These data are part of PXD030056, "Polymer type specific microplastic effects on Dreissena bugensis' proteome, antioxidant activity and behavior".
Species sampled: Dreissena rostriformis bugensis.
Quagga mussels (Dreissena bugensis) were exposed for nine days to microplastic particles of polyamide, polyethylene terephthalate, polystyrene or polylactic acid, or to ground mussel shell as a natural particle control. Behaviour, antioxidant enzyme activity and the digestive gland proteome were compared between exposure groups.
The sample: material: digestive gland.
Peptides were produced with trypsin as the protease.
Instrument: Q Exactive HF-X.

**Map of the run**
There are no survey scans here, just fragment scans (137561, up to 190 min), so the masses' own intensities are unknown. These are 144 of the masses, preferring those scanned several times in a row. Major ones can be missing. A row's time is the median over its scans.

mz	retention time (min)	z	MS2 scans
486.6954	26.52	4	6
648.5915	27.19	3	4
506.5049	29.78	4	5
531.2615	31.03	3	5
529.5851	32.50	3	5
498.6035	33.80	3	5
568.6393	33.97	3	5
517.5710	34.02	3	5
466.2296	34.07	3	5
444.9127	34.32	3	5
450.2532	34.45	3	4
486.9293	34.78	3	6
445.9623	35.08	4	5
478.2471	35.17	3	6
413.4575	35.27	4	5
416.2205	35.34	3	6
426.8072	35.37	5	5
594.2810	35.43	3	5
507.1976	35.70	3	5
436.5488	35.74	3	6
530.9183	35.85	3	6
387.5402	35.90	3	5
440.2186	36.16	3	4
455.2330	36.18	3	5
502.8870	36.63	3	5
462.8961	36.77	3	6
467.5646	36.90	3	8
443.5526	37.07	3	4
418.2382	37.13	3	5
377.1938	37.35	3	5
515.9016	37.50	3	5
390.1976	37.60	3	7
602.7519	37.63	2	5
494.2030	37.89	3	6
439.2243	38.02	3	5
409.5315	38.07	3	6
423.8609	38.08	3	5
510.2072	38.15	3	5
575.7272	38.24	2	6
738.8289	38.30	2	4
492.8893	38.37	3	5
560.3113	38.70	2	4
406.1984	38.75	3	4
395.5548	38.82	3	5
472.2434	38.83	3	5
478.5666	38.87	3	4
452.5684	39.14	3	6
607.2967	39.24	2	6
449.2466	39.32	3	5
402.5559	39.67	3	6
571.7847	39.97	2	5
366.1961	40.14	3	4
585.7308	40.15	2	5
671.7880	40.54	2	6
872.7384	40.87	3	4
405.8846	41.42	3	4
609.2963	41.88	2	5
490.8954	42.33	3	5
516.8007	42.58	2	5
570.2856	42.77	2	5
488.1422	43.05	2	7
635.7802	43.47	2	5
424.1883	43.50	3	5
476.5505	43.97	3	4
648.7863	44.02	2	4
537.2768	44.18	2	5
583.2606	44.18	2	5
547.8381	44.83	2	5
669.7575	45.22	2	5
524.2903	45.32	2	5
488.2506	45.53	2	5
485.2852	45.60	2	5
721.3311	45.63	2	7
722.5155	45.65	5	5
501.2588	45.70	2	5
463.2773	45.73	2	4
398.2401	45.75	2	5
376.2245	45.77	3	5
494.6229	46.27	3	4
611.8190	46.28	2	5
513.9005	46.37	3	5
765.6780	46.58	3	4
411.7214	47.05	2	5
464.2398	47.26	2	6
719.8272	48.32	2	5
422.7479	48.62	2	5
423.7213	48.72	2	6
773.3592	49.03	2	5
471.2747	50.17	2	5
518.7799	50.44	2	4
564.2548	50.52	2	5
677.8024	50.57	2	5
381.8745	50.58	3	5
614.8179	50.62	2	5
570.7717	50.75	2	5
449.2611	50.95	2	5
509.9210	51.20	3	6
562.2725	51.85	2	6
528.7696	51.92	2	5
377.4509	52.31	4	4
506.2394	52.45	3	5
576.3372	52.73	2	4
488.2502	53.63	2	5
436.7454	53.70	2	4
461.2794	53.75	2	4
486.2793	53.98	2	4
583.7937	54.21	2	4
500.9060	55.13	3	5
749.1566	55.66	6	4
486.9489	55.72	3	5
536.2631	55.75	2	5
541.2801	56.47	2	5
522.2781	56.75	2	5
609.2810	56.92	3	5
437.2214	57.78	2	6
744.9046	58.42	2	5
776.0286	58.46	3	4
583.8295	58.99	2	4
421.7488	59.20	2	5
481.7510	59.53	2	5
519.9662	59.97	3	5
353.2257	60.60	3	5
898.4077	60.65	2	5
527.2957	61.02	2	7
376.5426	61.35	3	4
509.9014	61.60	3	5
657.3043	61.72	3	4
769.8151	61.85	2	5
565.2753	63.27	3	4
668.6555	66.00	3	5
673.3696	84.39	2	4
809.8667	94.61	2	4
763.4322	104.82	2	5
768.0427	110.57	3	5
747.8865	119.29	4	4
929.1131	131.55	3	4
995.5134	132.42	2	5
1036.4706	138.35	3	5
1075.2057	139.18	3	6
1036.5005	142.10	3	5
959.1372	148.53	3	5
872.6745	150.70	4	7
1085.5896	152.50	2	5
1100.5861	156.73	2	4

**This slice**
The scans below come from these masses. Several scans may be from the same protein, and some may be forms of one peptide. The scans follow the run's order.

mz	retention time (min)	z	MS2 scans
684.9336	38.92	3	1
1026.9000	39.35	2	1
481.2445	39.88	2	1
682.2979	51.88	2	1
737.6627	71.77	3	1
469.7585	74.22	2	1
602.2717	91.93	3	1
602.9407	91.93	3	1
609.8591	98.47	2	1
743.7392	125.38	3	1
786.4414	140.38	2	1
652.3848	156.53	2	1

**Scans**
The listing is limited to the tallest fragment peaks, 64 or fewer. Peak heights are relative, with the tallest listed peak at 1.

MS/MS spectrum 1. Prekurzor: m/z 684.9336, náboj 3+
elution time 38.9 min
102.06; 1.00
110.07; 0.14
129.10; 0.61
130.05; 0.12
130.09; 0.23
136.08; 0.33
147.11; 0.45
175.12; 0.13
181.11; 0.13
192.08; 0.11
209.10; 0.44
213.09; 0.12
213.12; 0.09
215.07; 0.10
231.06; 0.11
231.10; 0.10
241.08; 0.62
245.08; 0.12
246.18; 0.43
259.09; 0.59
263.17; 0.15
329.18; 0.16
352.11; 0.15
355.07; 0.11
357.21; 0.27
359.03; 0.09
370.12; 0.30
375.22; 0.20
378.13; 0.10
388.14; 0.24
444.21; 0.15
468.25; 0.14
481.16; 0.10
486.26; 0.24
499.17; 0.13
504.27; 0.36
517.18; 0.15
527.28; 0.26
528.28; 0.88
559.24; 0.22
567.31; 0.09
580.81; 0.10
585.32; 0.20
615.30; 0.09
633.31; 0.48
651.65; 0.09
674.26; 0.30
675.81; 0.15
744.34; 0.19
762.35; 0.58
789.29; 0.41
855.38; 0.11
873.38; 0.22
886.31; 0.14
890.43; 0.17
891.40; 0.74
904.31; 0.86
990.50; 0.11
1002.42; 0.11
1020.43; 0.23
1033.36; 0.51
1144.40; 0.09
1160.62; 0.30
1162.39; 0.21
Best match: no confident match

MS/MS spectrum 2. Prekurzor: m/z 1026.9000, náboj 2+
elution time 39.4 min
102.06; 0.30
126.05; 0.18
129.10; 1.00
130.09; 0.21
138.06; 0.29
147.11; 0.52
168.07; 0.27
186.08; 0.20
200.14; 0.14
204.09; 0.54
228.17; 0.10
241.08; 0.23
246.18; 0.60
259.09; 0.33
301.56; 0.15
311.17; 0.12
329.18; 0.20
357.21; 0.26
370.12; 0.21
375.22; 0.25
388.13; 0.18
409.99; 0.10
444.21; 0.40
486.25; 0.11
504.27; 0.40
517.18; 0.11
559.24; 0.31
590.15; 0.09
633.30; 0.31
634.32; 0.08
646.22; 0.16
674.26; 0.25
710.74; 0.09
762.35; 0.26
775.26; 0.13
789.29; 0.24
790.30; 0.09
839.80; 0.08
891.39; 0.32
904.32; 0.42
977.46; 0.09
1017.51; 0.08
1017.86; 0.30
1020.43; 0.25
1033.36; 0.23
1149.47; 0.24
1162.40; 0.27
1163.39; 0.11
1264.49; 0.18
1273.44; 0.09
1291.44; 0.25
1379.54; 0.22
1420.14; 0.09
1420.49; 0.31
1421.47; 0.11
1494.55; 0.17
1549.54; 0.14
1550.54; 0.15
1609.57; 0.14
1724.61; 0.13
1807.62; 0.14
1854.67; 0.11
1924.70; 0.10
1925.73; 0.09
Best match: unassigned

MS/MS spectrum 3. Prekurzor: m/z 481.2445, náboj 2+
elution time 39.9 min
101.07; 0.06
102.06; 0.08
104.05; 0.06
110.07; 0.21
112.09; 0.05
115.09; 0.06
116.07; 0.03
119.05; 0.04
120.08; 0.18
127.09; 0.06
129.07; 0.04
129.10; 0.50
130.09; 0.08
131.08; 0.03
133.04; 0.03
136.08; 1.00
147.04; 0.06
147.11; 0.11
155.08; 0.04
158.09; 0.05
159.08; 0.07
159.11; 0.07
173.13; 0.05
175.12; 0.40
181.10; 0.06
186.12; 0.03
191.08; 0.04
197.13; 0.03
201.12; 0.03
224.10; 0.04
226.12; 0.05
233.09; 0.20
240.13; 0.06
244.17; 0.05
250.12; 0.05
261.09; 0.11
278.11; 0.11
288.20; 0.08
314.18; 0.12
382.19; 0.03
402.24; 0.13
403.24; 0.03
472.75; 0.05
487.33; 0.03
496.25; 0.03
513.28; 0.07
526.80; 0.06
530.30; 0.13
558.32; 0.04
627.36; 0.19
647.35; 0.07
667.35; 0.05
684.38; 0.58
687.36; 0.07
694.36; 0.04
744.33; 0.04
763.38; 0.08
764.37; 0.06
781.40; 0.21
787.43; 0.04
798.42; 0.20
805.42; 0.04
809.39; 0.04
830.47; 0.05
Best match: YNGPQNLR
Posterior probability: 99%
Source protein: Receptor protein-tyrosine kinase (DPMN_059469, A0A9D4C3W9, Dreissena polymorpha)
What each peak is:
- 101.07: imm(Q)
- 112.09: imm(R-NH3)
- 127.09: internal-GP-CO
- 136.08: imm(Y)
- 155.08: internal-GP
- 158.09: y1-NH3
- 175.12: y1
- 226.12: internal-PQ
- 250.12: a2
- 261.09: b2-NH3
- 278.11: b2
- 288.20: y2
- 314.18: y5++
- 513.28: y4-NH3
- 530.30: y4
- 627.36: y5
- 667.35: y6-NH3
- 684.38: y6
- 781.40: y7-NH3
- 798.42: y7

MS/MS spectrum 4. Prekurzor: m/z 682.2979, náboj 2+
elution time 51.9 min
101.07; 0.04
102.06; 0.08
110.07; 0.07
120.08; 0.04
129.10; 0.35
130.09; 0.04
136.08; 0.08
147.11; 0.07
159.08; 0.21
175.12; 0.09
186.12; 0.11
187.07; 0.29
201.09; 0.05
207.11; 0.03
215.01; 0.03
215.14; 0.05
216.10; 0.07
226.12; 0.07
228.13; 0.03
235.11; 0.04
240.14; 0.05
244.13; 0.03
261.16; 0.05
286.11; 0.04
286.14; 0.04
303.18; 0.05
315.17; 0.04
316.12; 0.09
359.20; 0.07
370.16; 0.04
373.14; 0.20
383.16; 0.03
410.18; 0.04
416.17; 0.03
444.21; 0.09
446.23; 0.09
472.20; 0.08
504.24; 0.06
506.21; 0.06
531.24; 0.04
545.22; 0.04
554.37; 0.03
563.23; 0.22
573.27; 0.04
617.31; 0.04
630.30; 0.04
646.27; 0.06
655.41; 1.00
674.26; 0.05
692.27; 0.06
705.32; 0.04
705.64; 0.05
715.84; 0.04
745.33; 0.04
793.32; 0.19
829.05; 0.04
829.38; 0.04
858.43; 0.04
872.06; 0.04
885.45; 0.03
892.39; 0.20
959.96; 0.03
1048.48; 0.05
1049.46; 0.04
Best match: DAEGVVTEGKDDE
Posterior probability: 99%
Source protein: ATP-dependent DNA ligase family profile domain-containing protein (DPMN_170402, A0A9D4DZD4, Dreissena polymorpha)
What each peak is:
- 102.06: imm(E)
- 159.08: a2
- 187.07: b2
- 286.14: internal-EGV
- 315.17: internal-EGK
- 316.12: b3
- 373.14: b4
- 444.21: a5
- 472.20: b5
- 506.21: y4
- 545.22: y5-H2O
- 563.23: y5
- 674.26: y6-H2O
- 692.27: y6
- 793.32: y7
- 892.39: y8
- 1048.48: y10

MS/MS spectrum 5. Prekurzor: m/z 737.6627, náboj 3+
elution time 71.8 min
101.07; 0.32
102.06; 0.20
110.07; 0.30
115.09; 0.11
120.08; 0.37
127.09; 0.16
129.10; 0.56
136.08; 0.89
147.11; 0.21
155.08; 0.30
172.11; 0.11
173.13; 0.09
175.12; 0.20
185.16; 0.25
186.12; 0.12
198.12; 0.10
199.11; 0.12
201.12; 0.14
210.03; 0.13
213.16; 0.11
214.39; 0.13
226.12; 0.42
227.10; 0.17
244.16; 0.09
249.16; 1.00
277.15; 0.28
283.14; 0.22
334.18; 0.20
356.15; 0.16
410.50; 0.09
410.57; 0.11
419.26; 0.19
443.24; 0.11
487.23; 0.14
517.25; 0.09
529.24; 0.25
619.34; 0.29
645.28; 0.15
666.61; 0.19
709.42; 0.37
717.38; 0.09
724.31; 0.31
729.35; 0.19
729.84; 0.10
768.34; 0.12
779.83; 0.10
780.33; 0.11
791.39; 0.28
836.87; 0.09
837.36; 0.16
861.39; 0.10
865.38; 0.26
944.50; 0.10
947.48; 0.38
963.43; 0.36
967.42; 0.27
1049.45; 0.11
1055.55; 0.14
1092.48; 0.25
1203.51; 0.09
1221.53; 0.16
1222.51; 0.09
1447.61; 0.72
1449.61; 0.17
Best match: IYGFGPQPEEEGDGDAESGKK at M+1
Posterior probability: 90%
Source protein: Receptor protein-tyrosine kinase (DPMN_059469, A0A9D4C3W9, Dreissena polymorpha)
What each peak is:
- 101.07: imm(Q)
- 102.06: imm(E)
- 120.08: imm(F)
- 127.09: internal-GP-CO
- 129.10: y1-H2O
- 136.08: imm(Y)
- 147.11: y1
- 155.08: internal-GP
- 186.12: internal-GK
- 198.12: internal-PQ-CO
- 199.11: internal-PE-CO
- 226.12: internal-PQ
- 227.10: internal-PE
- 249.16: a2
- 277.15: b2
- 283.14: internal-GPQ
- 334.18: b3
- 356.15: internal-PEE
- 419.26: y4
- 619.34: y6
- 645.28: y19+++
- 724.31: y14++
- 779.83: y15-NH3++
- 780.33: y15-NH3++ isotope
- 791.39: y8
- 836.87: y16++
- 837.36: y16++ isotope
- 865.38: y17++
- 963.43: y10
- 967.42: y19++
- 1092.48: y11
- 1203.51: y12-H2O
- 1447.61: y14

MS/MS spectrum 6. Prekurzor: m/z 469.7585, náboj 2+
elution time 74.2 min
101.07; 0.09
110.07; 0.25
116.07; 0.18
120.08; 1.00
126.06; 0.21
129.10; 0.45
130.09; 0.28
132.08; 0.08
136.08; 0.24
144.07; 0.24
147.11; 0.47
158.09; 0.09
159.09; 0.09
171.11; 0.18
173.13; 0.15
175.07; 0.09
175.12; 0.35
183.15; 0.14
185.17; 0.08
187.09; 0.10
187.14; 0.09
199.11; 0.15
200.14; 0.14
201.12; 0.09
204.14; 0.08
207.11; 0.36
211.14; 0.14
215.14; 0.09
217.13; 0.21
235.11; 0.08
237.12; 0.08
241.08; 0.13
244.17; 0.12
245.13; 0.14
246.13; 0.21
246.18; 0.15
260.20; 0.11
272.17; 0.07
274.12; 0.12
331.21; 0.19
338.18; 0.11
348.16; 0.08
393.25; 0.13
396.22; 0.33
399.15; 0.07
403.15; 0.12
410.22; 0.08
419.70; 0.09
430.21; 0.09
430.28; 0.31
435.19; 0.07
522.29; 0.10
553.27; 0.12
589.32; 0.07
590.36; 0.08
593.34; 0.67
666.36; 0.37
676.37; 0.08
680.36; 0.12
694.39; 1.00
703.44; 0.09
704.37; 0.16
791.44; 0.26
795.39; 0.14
Best match: FPTYVGVR
Posterior probability: 95%
Source protein: ATP-dependent DNA ligase family profile domain-containing protein (DPMN_170402, A0A9D4DZD4, Dreissena polymorpha)
What each peak is:
- 120.08: imm(F)
- 136.08: imm(Y)
- 158.09: y1-NH3
- 175.12: y1
- 217.13: a2
- 245.13: b2
- 331.21: y3
- 396.22: y7++
- 430.28: y4
- 593.34: y5
- 676.37: y6-H2O
- 694.39: y6
- 791.44: y7

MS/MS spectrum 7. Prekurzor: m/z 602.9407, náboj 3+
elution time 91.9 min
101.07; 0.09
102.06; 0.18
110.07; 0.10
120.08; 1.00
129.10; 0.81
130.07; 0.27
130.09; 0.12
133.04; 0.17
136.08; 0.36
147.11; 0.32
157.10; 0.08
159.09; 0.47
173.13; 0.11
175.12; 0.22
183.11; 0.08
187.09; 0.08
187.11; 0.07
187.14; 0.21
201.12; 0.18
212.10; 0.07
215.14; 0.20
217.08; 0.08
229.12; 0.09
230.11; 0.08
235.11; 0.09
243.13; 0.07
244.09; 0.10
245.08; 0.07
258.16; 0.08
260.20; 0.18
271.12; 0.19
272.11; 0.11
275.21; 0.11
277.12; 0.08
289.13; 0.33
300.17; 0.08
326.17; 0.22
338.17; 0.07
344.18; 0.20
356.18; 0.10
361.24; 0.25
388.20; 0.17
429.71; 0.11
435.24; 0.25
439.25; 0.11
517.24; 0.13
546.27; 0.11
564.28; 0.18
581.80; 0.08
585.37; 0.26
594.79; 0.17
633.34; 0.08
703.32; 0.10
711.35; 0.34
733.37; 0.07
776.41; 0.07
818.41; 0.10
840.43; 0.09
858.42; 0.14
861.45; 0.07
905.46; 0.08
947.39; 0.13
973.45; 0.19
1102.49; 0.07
Best match: C[Carbamidomethyl]KVEWEDFFEC[Carbamidomethyl]KK at M+2
Posterior probability: 99%
Source protein: NADH dehydrogenase [ubiquinone] iron-sulfur protein 5 (DPMN_092186, A0A9D4R0R0, Dreissena polymorpha)
What each peak is:
- 102.06: imm(E)
- 120.08: imm(F)
- 129.10: y1-H2O
- 130.09: y1-NH3
- 133.04: a1
- 147.11: y1
- 159.09: imm(W)
- 201.12: internal-VE-CO
- 217.08: internal-ED-CO
- 229.12: internal-VE
- 245.08: internal-ED
- 271.12: b2-H2O
- 272.11: b2-NH3
- 275.21: y2
- 277.12: internal-FE
- 289.13: b2
- 356.18: y5++
- 388.20: b3
- 429.71: y6++
- 435.24: y3
- 517.24: b4
- 546.27: y4-H2O
- 564.28: y4
- 703.32: b5
- 711.35: y5
- 858.42: y6
- 947.39: b7
- 973.45: y7
- 1102.49: y8

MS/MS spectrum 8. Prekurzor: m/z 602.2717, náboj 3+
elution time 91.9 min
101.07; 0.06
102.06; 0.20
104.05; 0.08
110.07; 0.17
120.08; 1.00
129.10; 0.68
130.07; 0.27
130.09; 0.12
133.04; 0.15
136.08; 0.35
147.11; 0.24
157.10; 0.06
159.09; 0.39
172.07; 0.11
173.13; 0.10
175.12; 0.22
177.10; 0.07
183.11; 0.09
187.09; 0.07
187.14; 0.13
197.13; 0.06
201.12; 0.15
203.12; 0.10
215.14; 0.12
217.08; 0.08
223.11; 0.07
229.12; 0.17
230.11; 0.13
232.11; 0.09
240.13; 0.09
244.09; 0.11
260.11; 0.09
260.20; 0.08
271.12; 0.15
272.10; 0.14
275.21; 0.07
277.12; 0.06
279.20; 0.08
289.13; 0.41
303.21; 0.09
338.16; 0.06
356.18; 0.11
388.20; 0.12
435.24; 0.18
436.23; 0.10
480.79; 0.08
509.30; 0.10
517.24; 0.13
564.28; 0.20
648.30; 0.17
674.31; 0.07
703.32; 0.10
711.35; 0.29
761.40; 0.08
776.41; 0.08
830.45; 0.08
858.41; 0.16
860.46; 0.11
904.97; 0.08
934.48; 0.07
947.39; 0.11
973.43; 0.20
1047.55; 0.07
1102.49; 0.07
Best match: C[Carbamidomethyl]KVEWEDFFEC[Carbamidomethyl]KK
Posterior probability: 99%
Source protein: NADH dehydrogenase [ubiquinone] iron-sulfur protein 5 (DPMN_092186, A0A9D4R0R0, Dreissena polymorpha)
What each peak is:
- 102.06: imm(E)
- 120.08: imm(F)
- 129.10: y1-H2O
- 130.09: y1-NH3
- 133.04: a1
- 147.11: y1
- 159.09: imm(W)
- 201.12: internal-VE-CO
- 229.12: internal-VE
- 271.12: b2-H2O
- 272.10: b2-NH3
- 275.21: y2
- 277.12: internal-FE
- 289.13: b2
- 356.18: y5++
- 388.20: b3
- 435.24: y3
- 517.24: b4
- 564.28: y4
- 703.32: b5
- 711.35: y5
- 858.41: y6
- 947.39: b7
- 973.43: y7
- 1102.49: y8

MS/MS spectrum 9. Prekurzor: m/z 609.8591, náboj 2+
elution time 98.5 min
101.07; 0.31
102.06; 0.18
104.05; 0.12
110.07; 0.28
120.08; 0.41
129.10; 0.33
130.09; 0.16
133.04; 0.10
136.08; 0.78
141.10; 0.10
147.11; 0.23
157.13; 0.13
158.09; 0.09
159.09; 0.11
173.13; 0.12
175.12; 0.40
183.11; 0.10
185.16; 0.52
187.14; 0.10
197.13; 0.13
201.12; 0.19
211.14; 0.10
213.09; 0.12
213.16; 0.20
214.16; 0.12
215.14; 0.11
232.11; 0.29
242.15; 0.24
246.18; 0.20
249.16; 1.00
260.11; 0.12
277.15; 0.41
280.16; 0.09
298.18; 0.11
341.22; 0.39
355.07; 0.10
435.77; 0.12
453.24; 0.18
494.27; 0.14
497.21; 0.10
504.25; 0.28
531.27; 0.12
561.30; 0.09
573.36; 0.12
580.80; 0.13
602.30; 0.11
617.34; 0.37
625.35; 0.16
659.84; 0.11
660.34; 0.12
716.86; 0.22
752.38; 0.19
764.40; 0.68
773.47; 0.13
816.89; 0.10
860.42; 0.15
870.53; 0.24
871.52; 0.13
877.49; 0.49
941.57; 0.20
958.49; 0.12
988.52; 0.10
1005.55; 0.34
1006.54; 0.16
Best match: VIQLFLTNNR at M+1
Posterior probability: 90%
Source protein: Uncharacterized protein (DPMN_067999, A0A9D3Z0R5, Dreissena polymorpha)
What each peak is:
- 101.07: imm(Q)
- 120.08: imm(F)
- 158.09: y1-NH3
- 175.12: y1
- 185.16: a2
- 213.16: b2
- 341.22: b3
- 494.27: y8-H2O++
- 504.25: y4
- 617.34: y5
- 764.40: y6
- 877.49: y7
- 988.52: y8-NH3
- 1005.55: y8

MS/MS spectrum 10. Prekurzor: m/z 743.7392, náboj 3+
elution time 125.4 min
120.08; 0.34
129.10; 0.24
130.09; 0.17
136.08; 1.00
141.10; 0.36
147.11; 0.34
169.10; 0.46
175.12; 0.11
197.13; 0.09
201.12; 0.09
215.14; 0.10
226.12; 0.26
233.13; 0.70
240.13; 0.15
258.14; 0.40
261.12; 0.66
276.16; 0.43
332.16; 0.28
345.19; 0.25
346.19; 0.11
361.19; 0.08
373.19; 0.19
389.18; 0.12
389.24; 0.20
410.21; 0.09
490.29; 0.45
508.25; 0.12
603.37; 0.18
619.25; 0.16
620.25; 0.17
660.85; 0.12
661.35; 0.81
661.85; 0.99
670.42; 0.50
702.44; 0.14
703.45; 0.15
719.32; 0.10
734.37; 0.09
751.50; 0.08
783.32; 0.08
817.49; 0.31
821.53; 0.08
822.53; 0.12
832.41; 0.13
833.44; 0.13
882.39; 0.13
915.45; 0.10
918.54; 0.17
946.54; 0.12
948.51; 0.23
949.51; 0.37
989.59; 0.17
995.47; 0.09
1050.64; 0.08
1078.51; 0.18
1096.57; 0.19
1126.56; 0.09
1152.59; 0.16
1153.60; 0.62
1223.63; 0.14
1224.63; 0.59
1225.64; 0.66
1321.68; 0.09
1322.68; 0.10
Best match: LN[Deamidated]SVHFQQTALATFPLALTR
Posterior probability: 55%
Lower-ranked matches: LNSVHFQQTALATFPLALTR at M+1 (prob. 10%); LNSVHFQQ[Deamidated]TALATFPLALTR (prob. 5%); LNSVHFQ[Deamidated]QTALATFPLALTR (prob. 5%); something else (prob. 25%)
Deamidation and a 13C precursor both add about 1 Da.
Source protein: Uncharacterized protein (DPMN_067999, A0A9D3Z0R5, Dreissena polymorpha), if the peptide is right
What each peak is, assuming the first:
- 120.08: imm(F)
- 175.12: y1
- 201.12: a2
- 670.42: y6
- 817.49: y7
- 918.54: y8
- 989.59: y9

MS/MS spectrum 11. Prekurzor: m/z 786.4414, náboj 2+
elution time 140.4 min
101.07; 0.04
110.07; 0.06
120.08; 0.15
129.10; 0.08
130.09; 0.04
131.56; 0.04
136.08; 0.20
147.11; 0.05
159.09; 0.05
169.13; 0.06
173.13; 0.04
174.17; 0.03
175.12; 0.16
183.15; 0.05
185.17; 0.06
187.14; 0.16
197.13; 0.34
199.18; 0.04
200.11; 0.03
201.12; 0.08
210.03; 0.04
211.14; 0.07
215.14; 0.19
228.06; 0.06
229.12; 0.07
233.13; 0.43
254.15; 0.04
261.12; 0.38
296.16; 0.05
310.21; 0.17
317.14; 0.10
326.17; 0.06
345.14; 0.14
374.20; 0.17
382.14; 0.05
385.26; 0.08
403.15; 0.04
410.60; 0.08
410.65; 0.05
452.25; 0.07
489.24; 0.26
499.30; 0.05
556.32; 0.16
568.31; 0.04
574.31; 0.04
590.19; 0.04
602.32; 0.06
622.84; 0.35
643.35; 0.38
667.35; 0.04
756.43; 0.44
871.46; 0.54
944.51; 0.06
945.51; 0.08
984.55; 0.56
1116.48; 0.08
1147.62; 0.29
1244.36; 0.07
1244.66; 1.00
Best match: LTLPYLDISGNPLR
Posterior probability: 99%
Source protein: Uncharacterized protein (DPMN_067999, A0A9D3Z0R5, Dreissena polymorpha)
What each peak is:
- 136.08: imm(Y)
- 173.13: internal-IS-CO
- 175.12: y1
- 183.15: internal-LP-CO
- 187.14: a2
- 197.13: b2-H2O
- 201.12: internal-IS
- 211.14: internal-LP
- 215.14: b2
- 229.12: internal-LD
- 233.13: internal-PY-CO
- 261.12: internal-PY
- 310.21: b3-H2O
- 374.20: internal-LPY
- 385.26: y3
- 489.24: internal-PYLD
- 499.30: y4
- 556.32: y5
- 574.31: y10++
- 602.32: internal-PYLDI
- 622.84: y11++
- 643.35: y6
- 756.43: y7
- 871.46: y8
- 984.55: y9
- 1147.62: y10
- 1244.66: y11

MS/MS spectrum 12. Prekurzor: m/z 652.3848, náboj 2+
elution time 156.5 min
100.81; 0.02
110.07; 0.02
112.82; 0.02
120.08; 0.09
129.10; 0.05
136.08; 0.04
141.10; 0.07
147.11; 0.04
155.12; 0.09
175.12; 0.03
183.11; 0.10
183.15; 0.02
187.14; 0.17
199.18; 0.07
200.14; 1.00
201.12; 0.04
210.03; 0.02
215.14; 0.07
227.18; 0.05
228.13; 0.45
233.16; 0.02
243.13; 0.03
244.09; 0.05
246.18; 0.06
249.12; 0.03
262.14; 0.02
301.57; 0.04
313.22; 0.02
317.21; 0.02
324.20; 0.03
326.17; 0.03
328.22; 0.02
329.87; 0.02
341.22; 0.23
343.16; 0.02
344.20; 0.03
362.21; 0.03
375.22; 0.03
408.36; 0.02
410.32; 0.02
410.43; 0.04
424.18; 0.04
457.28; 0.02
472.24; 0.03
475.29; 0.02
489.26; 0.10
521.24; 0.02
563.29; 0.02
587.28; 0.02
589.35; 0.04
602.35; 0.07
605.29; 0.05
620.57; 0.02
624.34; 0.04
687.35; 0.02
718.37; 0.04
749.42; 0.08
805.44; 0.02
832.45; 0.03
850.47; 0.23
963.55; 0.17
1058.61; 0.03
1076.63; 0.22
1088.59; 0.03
Best match: NILLTFLNEVK
Posterior probability: 99%
Source protein: a variant or close relative of Receptor protein-tyrosine kinase (DPMN_059469, A0A9D4C3W9, Dreissena polymorpha)
What each peak is:
- 120.08: imm(F)
- 129.10: y1-H2O
- 147.11: y1
- 187.14: internal-LT-CO
- 199.18: internal-IL-CO
- 200.14: a2
- 215.14: internal-LT
- 227.18: internal-IL
- 228.13: b2
- 244.09: internal-NE
- 246.18: y2
- 249.12: internal-TF
- 313.22: a3
- 324.20: b3-NH3
- 328.22: internal-LLT
- 341.22: b3
- 343.16: internal-NEV
- 344.20: internal-LTF-H2O
- 362.21: internal-LTF
- 375.22: y3
- 472.24: y4-NH3
- 475.29: internal-LLTF
- 489.26: y4
- 602.35: y5
- 749.42: y6
- 832.45: y7-H2O
- 850.47: y7
- 963.55: y8
- 1058.61: y9-H2O
- 1076.63: y9

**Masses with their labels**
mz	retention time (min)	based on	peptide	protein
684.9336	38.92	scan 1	unknown	-
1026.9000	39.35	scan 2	unknown	-
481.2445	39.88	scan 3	YNGPQNLR	Receptor protein-tyrosine kinase (A0A9D4C3W9)
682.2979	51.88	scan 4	DAEGVVTEGKDDE	ATP-dependent DNA ligase family profile domain-containing protein (A0A9D4DZD4)
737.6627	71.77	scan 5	IYGFGPQPEEEGDGDAESGKK at M+1	Receptor protein-tyrosine kinase (A0A9D4C3W9)
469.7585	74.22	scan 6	FPTYVGVR	ATP-dependent DNA ligase family profile domain-containing protein (A0A9D4DZD4)
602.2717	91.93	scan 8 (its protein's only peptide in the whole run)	C[Carbamidomethyl]KVEWEDFFEC[Carbamidomethyl]KK	NADH dehydrogenase [ubiquinone] iron-sulfur protein 5 (A0A9D4R0R0) (rests on one peptide)
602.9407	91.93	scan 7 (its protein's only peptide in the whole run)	C[Carbamidomethyl]KVEWEDFFEC[Carbamidomethyl]KK at M+2	NADH dehydrogenase [ubiquinone] iron-sulfur protein 5 (A0A9D4R0R0) (rests on one peptide)
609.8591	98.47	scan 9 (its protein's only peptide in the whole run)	VIQLFLTNNR at M+1	Uncharacterized protein (A0A9D3Z0R5) (rests on one peptide)
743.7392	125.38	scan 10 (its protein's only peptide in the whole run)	LN[Deamidated]SVHFQQTALATFPLALTR (uncertain)	Uncharacterized protein (A0A9D3Z0R5), if the peptide is right (rests on one peptide)
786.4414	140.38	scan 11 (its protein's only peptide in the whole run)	LTLPYLDISGNPLR	Uncharacterized protein (A0A9D3Z0R5) (rests on one peptide)
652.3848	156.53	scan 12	NILLTFLNEVK	a variant or close relative of Receptor protein-tyrosine kinase (A0A9D4C3W9)

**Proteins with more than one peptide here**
- Scans 3, 5 and 12: 3 peptides of Receptor protein-tyrosine kinase (DPMN_059469, A0A9D4C3W9, Dreissena polymorpha) or of its close relatives.
- Scans 4 and 6: 2 peptides of ATP-dependent DNA ligase family profile domain-containing protein (DPMN_170402, A0A9D4DZD4, Dreissena polymorpha). These scans cover residues 515-522 and 530-542 of its 542 residues.
- Scans 9 and 11: 2 peptides of Uncharacterized protein (DPMN_067999, A0A9D3Z0R5, Dreissena polymorpha). These scans cover residues 121-130 and 141-154 of its 410 residues. Scan 10 may belong here too.